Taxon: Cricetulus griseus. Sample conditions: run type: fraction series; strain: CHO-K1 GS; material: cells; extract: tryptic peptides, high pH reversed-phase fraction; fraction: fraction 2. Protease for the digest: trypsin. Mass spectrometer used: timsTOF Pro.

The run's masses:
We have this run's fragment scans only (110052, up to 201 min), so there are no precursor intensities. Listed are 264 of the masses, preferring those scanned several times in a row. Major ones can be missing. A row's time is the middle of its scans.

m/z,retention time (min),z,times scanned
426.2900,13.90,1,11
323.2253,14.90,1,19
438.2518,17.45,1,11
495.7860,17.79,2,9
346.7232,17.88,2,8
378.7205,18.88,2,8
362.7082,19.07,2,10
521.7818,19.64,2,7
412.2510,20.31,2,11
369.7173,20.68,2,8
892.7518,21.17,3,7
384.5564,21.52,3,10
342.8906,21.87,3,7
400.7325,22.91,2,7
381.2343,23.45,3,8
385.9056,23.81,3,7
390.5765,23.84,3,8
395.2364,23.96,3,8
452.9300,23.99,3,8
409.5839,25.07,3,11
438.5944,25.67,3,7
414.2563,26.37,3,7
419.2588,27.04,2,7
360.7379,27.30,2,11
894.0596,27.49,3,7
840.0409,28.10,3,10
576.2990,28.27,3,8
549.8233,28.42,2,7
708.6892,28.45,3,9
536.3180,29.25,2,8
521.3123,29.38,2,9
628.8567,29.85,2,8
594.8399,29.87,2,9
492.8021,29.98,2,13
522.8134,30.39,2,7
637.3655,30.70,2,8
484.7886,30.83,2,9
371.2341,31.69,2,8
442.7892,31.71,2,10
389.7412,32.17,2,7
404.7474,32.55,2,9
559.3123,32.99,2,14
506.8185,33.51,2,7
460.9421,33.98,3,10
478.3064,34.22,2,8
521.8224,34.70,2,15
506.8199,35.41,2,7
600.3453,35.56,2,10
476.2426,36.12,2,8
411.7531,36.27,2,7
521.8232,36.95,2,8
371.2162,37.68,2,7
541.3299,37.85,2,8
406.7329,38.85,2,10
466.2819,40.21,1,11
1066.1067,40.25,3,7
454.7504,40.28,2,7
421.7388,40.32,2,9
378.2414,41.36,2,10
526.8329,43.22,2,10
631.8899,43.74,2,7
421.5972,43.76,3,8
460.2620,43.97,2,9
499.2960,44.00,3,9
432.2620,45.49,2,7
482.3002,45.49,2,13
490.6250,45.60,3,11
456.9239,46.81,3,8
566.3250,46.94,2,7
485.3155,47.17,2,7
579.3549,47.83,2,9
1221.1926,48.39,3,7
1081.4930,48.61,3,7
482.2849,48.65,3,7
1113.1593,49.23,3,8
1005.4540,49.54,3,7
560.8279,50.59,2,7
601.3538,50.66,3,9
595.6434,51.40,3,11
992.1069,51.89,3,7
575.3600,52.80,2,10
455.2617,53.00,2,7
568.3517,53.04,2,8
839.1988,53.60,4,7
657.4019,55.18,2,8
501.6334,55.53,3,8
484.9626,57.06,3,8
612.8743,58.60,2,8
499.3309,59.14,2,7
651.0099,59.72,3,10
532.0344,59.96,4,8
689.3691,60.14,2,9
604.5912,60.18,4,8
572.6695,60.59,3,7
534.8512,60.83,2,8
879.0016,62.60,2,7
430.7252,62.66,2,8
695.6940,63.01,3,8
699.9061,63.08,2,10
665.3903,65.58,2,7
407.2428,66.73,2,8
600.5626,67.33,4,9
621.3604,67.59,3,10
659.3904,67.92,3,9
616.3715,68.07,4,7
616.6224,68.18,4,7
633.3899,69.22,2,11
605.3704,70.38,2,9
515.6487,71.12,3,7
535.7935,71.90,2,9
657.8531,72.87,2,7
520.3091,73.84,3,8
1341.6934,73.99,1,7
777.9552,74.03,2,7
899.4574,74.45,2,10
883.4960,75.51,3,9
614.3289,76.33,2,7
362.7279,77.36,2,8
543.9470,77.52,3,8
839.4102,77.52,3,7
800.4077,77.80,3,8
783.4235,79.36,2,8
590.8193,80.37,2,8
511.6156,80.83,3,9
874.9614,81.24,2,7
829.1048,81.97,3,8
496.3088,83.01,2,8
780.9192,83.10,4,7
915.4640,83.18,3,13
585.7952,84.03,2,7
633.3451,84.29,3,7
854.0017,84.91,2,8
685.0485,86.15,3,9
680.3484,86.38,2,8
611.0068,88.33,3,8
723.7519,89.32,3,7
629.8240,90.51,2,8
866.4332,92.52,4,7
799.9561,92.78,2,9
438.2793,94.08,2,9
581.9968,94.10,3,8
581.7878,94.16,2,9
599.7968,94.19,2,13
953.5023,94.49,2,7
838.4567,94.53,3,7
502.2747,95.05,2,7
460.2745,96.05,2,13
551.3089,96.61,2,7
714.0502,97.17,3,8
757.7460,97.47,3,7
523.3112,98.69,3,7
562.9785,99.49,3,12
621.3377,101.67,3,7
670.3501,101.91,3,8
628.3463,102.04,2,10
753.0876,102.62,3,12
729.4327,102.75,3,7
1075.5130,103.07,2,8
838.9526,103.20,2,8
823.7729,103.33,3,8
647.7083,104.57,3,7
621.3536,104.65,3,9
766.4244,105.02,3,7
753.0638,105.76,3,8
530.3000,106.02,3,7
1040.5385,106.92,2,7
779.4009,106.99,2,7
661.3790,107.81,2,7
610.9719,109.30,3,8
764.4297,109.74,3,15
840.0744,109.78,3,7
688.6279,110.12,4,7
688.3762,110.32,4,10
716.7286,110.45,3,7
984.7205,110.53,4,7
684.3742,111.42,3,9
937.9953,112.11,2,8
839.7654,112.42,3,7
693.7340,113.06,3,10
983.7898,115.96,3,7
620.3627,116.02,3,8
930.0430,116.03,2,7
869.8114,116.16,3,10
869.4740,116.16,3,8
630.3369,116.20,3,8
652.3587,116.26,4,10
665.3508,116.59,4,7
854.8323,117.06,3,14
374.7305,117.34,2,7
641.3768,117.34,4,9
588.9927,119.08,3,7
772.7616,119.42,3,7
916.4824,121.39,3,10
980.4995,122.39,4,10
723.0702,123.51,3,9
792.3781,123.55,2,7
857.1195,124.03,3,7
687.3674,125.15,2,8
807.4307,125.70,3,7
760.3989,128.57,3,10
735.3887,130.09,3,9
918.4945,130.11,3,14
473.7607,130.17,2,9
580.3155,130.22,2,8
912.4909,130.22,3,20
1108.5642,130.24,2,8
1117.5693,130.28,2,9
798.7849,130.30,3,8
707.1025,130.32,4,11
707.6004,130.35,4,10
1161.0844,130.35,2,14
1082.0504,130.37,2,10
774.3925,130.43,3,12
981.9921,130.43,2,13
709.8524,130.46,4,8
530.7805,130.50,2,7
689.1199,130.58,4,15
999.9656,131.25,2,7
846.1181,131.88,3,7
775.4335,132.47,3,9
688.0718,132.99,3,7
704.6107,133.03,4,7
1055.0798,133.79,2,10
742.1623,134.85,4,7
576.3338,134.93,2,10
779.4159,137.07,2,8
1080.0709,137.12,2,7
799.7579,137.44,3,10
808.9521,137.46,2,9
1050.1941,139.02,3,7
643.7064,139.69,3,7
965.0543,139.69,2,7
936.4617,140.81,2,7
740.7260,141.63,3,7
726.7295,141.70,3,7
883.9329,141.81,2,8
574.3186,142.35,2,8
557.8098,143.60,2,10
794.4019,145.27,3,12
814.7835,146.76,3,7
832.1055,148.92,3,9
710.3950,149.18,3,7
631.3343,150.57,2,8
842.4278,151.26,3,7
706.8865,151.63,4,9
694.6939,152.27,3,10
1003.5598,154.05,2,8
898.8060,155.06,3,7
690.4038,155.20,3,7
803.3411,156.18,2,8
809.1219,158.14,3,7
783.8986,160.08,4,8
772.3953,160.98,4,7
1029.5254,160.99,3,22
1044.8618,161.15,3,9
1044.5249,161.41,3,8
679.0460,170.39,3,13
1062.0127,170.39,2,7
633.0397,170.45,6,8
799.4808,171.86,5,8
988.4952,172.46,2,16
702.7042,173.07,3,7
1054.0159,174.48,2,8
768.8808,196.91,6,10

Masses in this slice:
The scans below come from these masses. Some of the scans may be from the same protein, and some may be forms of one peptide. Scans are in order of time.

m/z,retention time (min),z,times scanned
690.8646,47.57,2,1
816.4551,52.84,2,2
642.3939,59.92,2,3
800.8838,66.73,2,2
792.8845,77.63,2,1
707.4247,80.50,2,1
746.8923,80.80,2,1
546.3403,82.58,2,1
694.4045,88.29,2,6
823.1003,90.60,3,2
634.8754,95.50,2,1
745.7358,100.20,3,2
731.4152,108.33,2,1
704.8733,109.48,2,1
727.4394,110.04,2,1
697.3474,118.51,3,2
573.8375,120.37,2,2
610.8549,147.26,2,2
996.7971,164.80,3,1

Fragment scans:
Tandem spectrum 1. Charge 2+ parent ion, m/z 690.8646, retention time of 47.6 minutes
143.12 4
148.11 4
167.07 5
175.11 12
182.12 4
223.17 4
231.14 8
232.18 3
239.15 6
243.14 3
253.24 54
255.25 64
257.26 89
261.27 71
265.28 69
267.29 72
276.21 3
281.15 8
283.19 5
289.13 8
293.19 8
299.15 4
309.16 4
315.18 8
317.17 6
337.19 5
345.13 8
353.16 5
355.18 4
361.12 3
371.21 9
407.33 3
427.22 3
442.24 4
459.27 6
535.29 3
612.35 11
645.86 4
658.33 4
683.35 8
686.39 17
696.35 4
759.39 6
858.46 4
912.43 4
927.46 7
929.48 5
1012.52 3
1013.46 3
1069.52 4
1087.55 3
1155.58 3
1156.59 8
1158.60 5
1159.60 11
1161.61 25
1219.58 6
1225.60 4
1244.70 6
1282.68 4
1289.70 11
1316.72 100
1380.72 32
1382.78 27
Best match: (tmtpro)-M(ox)AGDQVANVR, 0.90
Protein: Serine/threonine-protein phosphatase 2A 65 kDa regulatory subunit A beta isoform isoform X3 (Ppp2r1b, A0A9J7FV46)
Marked peaks: 1380.72 precursor; 686.39 y6; 459.27 y4; 759.39 b5-CH4SO; 929.48 y9; 442.24 y4-NH3; 858.46 b6-CH4SO

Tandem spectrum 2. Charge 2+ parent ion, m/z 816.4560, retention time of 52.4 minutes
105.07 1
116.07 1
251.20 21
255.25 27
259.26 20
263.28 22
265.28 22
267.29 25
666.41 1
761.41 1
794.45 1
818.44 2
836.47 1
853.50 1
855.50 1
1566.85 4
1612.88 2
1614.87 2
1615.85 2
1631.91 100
Best match: (tmtpro)-GETSVSTSQK(tmtpro), 0.60; alternatively anything else, 0.40
Protein: Mitochondrial import inner membrane translocase subunit Tim21 (Timm21, G3IBV8), if the peptide is right
Marked peaks: 1631.91 precursor; 666.41 y3; 836.47 y5-H2O

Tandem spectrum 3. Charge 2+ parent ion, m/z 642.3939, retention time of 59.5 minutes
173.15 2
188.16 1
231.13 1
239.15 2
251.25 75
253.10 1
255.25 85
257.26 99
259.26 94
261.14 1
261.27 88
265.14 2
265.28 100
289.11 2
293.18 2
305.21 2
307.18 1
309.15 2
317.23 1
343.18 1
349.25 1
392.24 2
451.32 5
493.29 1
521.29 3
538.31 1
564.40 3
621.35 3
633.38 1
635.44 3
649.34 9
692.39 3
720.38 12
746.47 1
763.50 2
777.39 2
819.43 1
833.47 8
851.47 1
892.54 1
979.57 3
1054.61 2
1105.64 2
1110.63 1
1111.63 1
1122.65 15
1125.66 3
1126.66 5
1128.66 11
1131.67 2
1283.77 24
Best match: not identified

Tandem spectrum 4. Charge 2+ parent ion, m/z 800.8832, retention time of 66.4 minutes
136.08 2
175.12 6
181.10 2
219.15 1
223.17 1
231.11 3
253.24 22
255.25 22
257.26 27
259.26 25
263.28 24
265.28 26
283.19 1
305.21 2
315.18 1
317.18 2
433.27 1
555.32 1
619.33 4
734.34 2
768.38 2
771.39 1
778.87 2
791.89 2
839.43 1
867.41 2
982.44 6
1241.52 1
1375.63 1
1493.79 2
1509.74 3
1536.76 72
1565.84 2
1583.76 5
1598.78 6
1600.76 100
Best match: (tmtpro)-SLC(cam)SDDTPM(ox)VR, 0.90
Protein: Serine/threonine-protein phosphatase 2A 65 kDa regulatory subunit A beta isoform isoform X3 (Ppp2r1b, A0A9J7FV46)
Marked peaks: 1600.76 precursor; 175.12 y1; 982.44 b6; 619.33 y5; 305.21 whole tag; 791.89 precursor-H2O++; 867.41 b5; 734.34 y6; 555.32 y5-CH4SO; 839.43 a5

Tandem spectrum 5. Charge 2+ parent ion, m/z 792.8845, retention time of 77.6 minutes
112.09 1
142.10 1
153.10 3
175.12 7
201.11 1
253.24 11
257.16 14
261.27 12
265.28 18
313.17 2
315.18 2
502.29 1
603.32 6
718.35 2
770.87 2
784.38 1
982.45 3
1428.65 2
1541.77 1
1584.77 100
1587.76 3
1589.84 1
Compared with scan 4, the neutral mass is about 16.00 Da lighter. Recurring here: that scan's b6 and y1. Moved by the same mass: that scan's y5 to 603.32, y6 to 718.35.
Best match: (tmtpro)-SLC(cam)SDDTPMVR, 0.90
Protein: Serine/threonine-protein phosphatase 2A 65 kDa regulatory subunit A beta isoform isoform X3 (Ppp2r1b, A0A9J7FV46)
Marked peaks: 1584.77 precursor; 257.16 y2-NH3; 175.12 y1; 603.32 y5; 982.45 b6; 718.35 y6; 784.38 precursor-NH3++; 112.09 R-NH3 immonium; 502.29 y4

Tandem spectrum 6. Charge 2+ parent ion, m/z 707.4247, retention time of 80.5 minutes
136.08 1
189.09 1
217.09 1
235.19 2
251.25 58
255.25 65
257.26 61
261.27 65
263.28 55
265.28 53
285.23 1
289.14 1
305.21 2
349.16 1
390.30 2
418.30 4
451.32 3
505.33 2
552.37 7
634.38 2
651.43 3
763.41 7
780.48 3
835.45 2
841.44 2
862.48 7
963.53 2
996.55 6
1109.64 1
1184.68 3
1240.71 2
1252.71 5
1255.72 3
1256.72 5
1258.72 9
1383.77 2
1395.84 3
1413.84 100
Best match: (tmtpro)-LSEEVTK(tmtpro), 0.90
Protein: Caspase-8 (Casp8, B2CMK5)
Marked peaks: 1413.84 precursor; 862.48 b5; 763.41 b4; 552.37 y2; 996.55 y6; 418.30 b1; 651.43 y3; 451.32 y1; 780.48 y4; 390.30 a1; 634.38 b3; 963.53 b6; 305.21 whole tag; 505.33 b2

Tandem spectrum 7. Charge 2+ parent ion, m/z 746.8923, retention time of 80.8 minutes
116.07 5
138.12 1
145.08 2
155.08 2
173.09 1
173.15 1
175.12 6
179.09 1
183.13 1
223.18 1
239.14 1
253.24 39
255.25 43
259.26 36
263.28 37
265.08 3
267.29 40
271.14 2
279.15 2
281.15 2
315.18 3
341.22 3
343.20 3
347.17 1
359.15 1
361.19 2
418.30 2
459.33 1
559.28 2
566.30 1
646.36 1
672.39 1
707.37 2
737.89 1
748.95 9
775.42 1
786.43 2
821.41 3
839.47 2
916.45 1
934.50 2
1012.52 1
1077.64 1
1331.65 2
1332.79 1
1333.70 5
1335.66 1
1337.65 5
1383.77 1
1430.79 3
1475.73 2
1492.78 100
Best match: (tmtpro)-LC(cam)ENLPTEGR, 0.70; alternatively anything else, 0.30
Protein: Serine/threonine-protein phosphatase 2A 65 kDa regulatory subunit A beta isoform isoform X3 (Ppp2r1b, A0A9J7FV46), if the peptide is right
Marked peaks: 1492.78 precursor; 175.12 y1; 821.41 b4; 418.30 b1; 786.43 y7; 707.37 b3; 271.14 y5-H2O++; 934.50 b5; 559.28 y5; 361.19 y3; 737.89 precursor-H2O++

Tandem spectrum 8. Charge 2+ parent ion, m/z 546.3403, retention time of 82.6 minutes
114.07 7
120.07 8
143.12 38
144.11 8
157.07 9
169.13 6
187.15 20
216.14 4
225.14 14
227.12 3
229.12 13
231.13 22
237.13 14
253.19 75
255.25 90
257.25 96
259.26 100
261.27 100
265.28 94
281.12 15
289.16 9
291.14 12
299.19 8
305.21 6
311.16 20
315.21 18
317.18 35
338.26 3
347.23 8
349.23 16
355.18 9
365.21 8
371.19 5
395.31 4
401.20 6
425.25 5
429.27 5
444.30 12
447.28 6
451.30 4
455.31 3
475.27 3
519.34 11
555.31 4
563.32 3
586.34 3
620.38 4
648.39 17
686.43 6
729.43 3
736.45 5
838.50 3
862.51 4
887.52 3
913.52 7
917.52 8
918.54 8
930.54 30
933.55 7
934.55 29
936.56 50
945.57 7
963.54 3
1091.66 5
Best match: (tmtpro)-TLEVGIR, 0.80; alternatively anything else, 0.20
Protein: DNA segment, Chr 8, ERATO Doi 738, expressed (C3H19orf53, G3HCZ6), if the peptide is right
Marked peaks: 648.39 b3; 444.30 y4; 519.34 b2; 686.43 y6; 305.21 whole tag; 620.38 a3; 729.43 b4-H2O

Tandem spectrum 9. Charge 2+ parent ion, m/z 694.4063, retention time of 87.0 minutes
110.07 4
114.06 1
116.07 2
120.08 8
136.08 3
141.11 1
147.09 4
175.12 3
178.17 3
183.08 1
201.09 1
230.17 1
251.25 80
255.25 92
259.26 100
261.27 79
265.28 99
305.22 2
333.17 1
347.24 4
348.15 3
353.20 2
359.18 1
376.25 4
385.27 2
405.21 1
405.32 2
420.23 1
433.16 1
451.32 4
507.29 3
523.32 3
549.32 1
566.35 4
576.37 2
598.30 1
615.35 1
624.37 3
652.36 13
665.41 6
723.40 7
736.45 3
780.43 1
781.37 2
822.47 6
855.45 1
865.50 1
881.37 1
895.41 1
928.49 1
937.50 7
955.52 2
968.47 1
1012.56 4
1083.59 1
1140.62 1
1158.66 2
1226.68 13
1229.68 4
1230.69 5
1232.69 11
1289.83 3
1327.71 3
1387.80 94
Best match: (tmtpro)-AFEAVDK(tmtpro), 0.90
Protein: DnaJ homolog subfamily C member 8 (Dnajc8, A0A9J7JFJ1)
Marked peaks: 1387.80 precursor; 652.36 b3; 120.08 F immonium; 937.50 b6; 723.40 b4; 822.47 b5; 665.41 y3; 1012.56 y6; 376.25 b1; 451.32 y1; 566.35 y2; 736.45 y4; 624.37 a3; 523.32 b2; 305.22 whole tag; 549.32 y2-NH3; 865.50 y5

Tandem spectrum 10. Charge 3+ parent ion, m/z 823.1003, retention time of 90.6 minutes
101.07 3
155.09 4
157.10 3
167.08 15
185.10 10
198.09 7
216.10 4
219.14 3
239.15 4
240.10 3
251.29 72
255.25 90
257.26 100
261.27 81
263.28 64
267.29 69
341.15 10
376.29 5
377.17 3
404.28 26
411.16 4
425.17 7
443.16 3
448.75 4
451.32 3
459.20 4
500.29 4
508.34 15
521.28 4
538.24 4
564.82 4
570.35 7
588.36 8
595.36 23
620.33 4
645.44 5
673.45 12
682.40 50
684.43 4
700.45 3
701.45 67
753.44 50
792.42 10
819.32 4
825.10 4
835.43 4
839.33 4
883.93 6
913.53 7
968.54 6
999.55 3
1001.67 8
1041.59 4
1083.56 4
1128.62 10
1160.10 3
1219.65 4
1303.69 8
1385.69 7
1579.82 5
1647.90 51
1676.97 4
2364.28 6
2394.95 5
Best match: (tmtpro)-VPSLPDQSQQDGSAASSGK(tmtpro), 0.99
Protein: Nucleolar and spindle-associated protein 1 (Nusap1, G3H104)
Marked peaks: 701.45 b4; 682.40 y4; 753.44 y5; 404.28 b1; 595.36 y3; 508.34 y2; 1128.62 b8; 341.15 internal PDQ; 588.36 b3; 570.35 b3-H2O; 913.53 b6; 968.54 y8; 883.93 y15++; 376.29 a1; 1083.56 y9; 1041.59 b7; 451.32 y1

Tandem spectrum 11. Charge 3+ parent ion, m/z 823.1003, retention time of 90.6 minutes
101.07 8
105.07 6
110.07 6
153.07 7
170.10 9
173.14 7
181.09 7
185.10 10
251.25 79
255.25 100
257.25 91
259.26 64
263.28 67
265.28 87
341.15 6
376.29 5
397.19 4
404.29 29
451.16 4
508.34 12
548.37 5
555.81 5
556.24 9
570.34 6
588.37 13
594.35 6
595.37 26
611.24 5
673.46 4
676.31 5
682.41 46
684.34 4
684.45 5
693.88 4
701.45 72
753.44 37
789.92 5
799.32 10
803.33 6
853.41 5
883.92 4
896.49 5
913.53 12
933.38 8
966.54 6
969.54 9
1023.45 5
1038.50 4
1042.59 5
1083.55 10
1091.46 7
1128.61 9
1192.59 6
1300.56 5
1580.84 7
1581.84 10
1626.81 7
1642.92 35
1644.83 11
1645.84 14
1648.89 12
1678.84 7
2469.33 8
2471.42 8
The same precursor as scan 10 and at about the same time. Recurring here: scan 10's b6, b8, y2, y3, y4, y5, y9 and y15++.
Best match: (tmtpro)-VPSLPDQSQQDGSAASSGK(tmtpro), 0.99
Protein: Nucleolar and spindle-associated protein 1 (Nusap1, G3H104)
Marked peaks: 701.45 b4; 682.41 y4; 753.44 y5; 404.29 b1; 595.37 y3; 588.37 b3; 508.34 y2; 913.53 b6; 1083.55 y9; 1128.61 b8; 556.24 internal PDQSQ; 1626.81 b13-NH3; 376.29 a1; 883.92 y15++

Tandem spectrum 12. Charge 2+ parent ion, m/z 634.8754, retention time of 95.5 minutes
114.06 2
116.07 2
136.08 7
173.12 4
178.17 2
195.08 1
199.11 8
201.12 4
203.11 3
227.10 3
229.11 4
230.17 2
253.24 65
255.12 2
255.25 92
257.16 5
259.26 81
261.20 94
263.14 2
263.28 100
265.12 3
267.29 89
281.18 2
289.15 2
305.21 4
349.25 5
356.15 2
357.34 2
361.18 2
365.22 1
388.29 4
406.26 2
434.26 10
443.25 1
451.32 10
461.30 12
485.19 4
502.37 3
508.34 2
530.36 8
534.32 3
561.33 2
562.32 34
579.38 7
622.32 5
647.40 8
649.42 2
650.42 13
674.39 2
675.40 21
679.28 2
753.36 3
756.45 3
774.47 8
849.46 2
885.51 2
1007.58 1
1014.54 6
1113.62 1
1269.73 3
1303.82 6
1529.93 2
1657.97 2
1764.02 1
Best match: no peptide assigned

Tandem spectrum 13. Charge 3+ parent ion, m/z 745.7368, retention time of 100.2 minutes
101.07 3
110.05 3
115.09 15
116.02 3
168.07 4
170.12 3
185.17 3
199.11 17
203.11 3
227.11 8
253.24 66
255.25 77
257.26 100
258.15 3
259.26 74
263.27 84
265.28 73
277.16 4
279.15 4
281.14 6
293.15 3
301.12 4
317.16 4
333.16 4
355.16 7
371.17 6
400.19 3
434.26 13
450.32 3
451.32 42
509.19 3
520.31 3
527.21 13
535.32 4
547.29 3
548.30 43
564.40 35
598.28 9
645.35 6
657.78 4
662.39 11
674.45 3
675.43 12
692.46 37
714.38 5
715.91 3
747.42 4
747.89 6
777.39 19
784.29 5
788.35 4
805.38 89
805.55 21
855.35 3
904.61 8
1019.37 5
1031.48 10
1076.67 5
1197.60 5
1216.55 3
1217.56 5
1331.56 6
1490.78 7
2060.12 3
Best match: (tmtpro)-ENPC(cam)PEQGDVIQIK(tmtpro), 0.99
Protein: Negative elongation factor A isoform X2 (Nelfa, A0A3L7INL4)
Marked peaks: 805.38 b4; 548.30 b2; 451.32 y1; 692.46 y3; 564.40 y2; 805.55 y4; 777.39 a4; 434.26 b1; 675.43 y3-NH3; 1031.48 b6; 904.61 y5; 355.16 internal PEQ; 1331.56 b9; 645.35 b3; 1076.67 y7; 788.35 b4-NH3; 1216.55 b8; 101.07 Q immonium; 520.31 a2; 715.91 y10++; 674.45 y3-H2O

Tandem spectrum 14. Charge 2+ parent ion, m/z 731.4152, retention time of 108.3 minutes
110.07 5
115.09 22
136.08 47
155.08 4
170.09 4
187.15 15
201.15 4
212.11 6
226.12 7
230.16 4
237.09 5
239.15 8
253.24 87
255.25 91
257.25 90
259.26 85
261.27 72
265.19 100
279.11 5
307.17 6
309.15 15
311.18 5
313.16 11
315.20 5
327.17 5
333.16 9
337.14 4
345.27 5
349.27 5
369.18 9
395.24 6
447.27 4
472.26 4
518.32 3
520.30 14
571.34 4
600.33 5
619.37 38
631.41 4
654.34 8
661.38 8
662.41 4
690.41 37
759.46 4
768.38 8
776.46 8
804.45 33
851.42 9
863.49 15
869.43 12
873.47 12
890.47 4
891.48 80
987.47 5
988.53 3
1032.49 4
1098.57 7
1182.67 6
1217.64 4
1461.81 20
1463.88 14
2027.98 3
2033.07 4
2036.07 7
Best match: (tmtpro)-NTVANSPQTLL, 0.99
Protein: ATP-binding cassette sub-family E member 1 (H671_3g9711, A0A061I9K1)
Marked peaks: 891.48 b6; 619.37 b3; 690.41 b4; 804.45 b5; 1461.81 precursor; 309.15 internal PQT-H2O; 520.30 b2; 873.47 b6-H2O; 776.46 a5; 1098.57 b8-H2O; 327.17 internal PQT; 1217.64 b9; 571.34 y5; 988.53 b7

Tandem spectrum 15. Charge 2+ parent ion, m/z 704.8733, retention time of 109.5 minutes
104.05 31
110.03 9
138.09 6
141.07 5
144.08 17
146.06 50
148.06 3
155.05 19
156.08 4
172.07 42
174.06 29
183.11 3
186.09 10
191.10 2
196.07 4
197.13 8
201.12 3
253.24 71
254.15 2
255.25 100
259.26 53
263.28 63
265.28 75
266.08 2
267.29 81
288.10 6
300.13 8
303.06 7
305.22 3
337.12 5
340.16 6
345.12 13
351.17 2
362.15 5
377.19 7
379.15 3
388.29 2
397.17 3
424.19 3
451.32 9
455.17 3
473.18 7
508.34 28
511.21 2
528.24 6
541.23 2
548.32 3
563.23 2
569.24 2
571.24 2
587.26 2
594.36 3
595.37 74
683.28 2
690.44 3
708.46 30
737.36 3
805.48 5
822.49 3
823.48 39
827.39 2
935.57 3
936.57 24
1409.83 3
Best match: (ac)-MNGQLDLSGK(tmtpro), 0.99
Protein: Protein TFG isoform X5 (Tfg, A0A3L7HQN6)
Marked peaks: 595.37 y3; 146.06 a1; 823.48 y5; 104.05 M immonium; 708.46 y4; 174.06 b1; 508.34 y2; 936.57 y6; 345.12 b3; 451.32 y1; 473.18 b4; 288.10 b2; 805.48 y5-H2O; 690.44 y4-H2O; 455.17 b4-H2O; 683.28 b6-H2O; 569.24 b5-NH3

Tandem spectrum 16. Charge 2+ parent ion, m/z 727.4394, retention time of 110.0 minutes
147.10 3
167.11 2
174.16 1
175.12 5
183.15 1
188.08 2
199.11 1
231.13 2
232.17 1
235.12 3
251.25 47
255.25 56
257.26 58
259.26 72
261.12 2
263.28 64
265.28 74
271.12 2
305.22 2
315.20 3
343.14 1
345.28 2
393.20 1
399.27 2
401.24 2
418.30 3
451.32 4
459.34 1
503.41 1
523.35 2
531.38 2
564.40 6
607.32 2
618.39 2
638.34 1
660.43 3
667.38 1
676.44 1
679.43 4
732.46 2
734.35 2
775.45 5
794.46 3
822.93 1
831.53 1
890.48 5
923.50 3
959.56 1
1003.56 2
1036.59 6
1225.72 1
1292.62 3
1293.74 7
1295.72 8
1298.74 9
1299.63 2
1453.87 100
Best match: (tmtpro)-ILEDDLK(tmtpro), 0.90
Protein: ATP-binding cassette sub-family E member 1 (H671_3g9711, A0A061I9K1)
Marked peaks: 1036.59 y6; 564.40 y2; 890.48 b5; 775.45 b4; 679.43 y3; 451.32 y1; 794.46 y4; 923.50 y5; 418.30 b1; 531.38 b2; 305.22 whole tag; 1003.56 b6

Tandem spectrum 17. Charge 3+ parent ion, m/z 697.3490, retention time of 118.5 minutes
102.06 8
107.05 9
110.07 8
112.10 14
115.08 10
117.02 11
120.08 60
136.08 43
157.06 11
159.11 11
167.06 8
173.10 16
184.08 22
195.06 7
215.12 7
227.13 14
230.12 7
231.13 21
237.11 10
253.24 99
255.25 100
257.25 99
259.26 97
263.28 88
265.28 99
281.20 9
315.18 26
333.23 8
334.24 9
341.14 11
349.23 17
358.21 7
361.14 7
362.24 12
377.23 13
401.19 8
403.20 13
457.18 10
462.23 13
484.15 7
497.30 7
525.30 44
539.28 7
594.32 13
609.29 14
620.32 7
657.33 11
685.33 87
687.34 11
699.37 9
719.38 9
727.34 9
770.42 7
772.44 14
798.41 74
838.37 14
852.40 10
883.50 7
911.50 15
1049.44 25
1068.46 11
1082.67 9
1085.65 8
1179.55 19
Best match: (tmtpro)-GYC(cam)LIINNNDFSEAR, 0.99
Protein: Caspase-8 (Casp8, B2CMK5)
Marked peaks: 685.33 b3; 798.41 b4; 120.08 F immonium; 525.30 b2; 136.08 Y immonium; 1049.44 y9-NH3; 1179.55 y10; 911.50 b5; 838.37 y7; 609.29 y5; 462.23 y4; 362.24 b1; 657.33 a3; 334.24 a1; 883.50 a5; 770.42 a4; 497.30 a2

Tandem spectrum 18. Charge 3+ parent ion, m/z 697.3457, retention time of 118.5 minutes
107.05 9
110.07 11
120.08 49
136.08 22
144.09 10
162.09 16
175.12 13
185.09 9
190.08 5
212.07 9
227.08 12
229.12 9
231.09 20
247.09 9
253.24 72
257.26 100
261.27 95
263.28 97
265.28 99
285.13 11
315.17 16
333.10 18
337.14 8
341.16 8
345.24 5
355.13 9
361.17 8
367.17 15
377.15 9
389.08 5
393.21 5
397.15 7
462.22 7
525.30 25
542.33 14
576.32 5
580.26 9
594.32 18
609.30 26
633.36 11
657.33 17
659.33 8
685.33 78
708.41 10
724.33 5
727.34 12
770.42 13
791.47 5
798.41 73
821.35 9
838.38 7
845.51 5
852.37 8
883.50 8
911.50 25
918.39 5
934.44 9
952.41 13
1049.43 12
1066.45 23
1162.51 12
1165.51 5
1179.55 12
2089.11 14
The same precursor as scan 17 and at about the same time. Recurring here: scan 17's b2, b3, b4, b5, y5 and y10.
Best match: (tmtpro)-GYC(cam)LIINNNDFSEAR, 0.99
Protein: Caspase-8 (Casp8, B2CMK5)
Marked peaks: 685.33 b3; 798.41 b4; 120.08 F immonium; 609.30 y5; 525.30 b2; 911.50 b5; 1066.45 y9; 136.08 Y immonium; 657.33 a3; 952.41 y8; 175.12 y1; 770.42 a4; 1049.43 y9-NH3; 1162.51 y10-NH3; 1179.55 y10; 377.15 internal NDF; 821.35 y7-NH3; 883.50 a5; 724.33 y6

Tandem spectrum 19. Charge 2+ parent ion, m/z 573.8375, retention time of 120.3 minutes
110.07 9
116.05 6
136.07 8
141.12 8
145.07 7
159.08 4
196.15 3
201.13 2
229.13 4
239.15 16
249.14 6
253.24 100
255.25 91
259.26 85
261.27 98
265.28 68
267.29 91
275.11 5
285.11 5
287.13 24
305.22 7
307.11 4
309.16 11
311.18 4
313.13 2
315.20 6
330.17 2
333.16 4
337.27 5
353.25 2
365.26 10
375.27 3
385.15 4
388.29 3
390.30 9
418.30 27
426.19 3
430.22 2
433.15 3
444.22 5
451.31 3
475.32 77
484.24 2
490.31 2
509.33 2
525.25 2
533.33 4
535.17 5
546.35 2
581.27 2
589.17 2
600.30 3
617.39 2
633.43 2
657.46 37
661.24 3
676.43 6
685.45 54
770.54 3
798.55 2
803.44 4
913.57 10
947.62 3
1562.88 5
Best match: (tmtpro)-IGPILDTN, 0.90
Protein: Serine/threonine-protein phosphatase 2A 65 kDa regulatory subunit A beta isoform isoform X3 (Ppp2r1b, A0A9J7FV46)
Marked peaks: 475.32 b2; 685.45 b4; 657.46 a4; 418.30 b1; 913.57 b6; 390.30 a1; 798.55 b5

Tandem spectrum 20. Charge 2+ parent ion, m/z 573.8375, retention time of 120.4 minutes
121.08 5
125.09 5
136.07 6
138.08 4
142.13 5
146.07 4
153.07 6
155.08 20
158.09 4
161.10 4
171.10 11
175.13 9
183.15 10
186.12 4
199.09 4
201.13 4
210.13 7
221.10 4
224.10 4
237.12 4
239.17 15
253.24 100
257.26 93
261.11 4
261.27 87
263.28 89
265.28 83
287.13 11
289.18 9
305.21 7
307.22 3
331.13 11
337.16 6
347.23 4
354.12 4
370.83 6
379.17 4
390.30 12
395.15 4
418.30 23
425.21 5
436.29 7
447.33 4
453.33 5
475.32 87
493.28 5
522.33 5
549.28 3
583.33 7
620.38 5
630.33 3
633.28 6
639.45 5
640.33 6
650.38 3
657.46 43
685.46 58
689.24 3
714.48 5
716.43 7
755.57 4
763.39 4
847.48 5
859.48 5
Best match: no reliable match

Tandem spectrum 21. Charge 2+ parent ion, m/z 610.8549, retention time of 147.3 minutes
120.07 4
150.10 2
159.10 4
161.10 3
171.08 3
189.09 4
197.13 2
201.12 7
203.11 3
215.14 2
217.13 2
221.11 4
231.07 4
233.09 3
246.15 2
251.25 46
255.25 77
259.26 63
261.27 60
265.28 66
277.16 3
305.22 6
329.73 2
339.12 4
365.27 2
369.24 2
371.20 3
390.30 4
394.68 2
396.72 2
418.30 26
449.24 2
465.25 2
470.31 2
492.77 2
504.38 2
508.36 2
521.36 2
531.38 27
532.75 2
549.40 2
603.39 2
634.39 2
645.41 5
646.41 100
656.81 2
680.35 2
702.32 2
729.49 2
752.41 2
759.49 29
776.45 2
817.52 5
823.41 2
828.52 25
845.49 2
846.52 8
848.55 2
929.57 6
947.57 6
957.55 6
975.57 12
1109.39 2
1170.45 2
Best match: (tmtpro)-LLDISELN, 0.98
Protein: Negative elongation factor A isoform X2 (Nelfa, A0A3L7INL4)
Marked peaks: 646.41 b3; 759.49 b4; 531.38 b2; 418.30 b1; 828.52 b5-H2O; 975.57 b6; 846.52 b5; 947.57 a6; 957.55 b6-H2O; 390.30 a1; 246.15 y2

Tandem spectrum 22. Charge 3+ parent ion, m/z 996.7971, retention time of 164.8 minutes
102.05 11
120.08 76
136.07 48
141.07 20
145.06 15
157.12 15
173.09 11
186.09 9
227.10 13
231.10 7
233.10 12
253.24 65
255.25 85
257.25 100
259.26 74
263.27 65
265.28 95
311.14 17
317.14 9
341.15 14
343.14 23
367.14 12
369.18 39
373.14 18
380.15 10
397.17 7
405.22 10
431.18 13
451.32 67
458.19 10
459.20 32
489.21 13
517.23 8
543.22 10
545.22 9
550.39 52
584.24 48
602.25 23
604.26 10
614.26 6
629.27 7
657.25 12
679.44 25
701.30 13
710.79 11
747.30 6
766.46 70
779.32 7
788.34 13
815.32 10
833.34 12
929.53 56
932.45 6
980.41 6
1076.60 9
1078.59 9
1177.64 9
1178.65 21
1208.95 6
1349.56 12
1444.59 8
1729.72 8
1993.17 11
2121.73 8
Best match: (ac)-AASGESGVSGGGGSTEEAFMTFYSEVK(tmtpro), 0.90
Protein: DnaJ homolog subfamily C member 8 (Dnajc8, A0A9J7JFJ1)
Marked peaks: 120.08 F immonium; 766.46 y4; 451.32 y1; 929.53 y5; 550.39 y2; 136.07 Y immonium; 679.44 y3; 311.14 b4-H2O; 431.18 internal TEEA; 701.30 b8; 788.34 b9; 102.05 E immonium; 458.19 b5; 1076.60 y6; 545.22 b6; 1177.64 y7; 1444.59 b17-H2O

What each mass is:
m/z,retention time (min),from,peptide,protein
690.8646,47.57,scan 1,(tmtpro)-M(ox)AGDQVANVR,Ppp2r1b
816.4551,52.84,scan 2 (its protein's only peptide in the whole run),(tmtpro)-GETSVSTSQK(tmtpro) (uncertain),"Timm21, if the peptide is right (rests on one peptide)"
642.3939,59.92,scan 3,unassigned,-
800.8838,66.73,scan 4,(tmtpro)-SLC(cam)SDDTPM(ox)VR,Ppp2r1b
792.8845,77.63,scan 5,(tmtpro)-SLC(cam)SDDTPMVR,Ppp2r1b
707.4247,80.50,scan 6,(tmtpro)-LSEEVTK(tmtpro),Casp8
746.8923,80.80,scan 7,(tmtpro)-LC(cam)ENLPTEGR (uncertain),"Ppp2r1b, if the peptide is right"
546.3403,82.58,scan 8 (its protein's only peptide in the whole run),(tmtpro)-TLEVGIR (uncertain),"C3H19orf53, if the peptide is right (rests on one peptide)"
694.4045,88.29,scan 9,(tmtpro)-AFEAVDK(tmtpro),Dnajc8
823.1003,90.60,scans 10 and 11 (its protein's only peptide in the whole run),(tmtpro)-VPSLPDQSQQDGSAASSGK(tmtpro),Nusap1 (rests on one peptide)
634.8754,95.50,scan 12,unassigned,-
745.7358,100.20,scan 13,(tmtpro)-ENPC(cam)PEQGDVIQIK(tmtpro),Nelfa
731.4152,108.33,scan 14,(tmtpro)-NTVANSPQTLL,ATP-binding cassette sub-family E member 1 (A0A061I9K1)
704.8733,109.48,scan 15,(ac)-MNGQLDLSGK(tmtpro),Tfg
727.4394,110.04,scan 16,(tmtpro)-ILEDDLK(tmtpro),ATP-binding cassette sub-family E member 1 (A0A061I9K1)
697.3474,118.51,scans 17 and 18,(tmtpro)-GYC(cam)LIINNNDFSEAR,Casp8
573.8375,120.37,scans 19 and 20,(tmtpro)-IGPILDTN,Ppp2r1b
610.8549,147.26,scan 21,(tmtpro)-LLDISELN,Nelfa
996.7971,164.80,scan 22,(ac)-AASGESGVSGGGGSTEEAFMTFYSEVK(tmtpro),Dnajc8

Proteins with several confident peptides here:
- Scans 1, 4, 5 and 19: 3 peptides of Serine/threonine-protein phosphatase 2A 65 kDa regulatory subunit A beta isoform isoform X3 (Ppp2r1b, A0A9J7FV46). These scans cover residues 184-194, 540-549 and 559-566 of its 658 residues. Scan 7 may belong here too.
- Scans 6, 17 and 18: 2 peptides of Caspase-8 (Casp8, B2CMK5). These scans cover residues 108-114 and 237-251 of its 481 residues.
- Scans 9 and 22: 2 peptides of DnaJ homolog subfamily C member 8 (Dnajc8, A0A9J7JFJ1). These scans cover residues 2-28 and 99-105 of its 287 residues.
- Scans 13 and 21: 2 peptides of Negative elongation factor A isoform X2 (Nelfa, A0A3L7INL4). These scans cover residues 256-263 and 470-483 of its 530 residues.
- Scans 14 and 16: 2 peptides of ATP-binding cassette sub-family E member 1 (H671_3g9711, A0A061I9K1). These scans cover residues 214-220 and 597-607 of its 654 residues.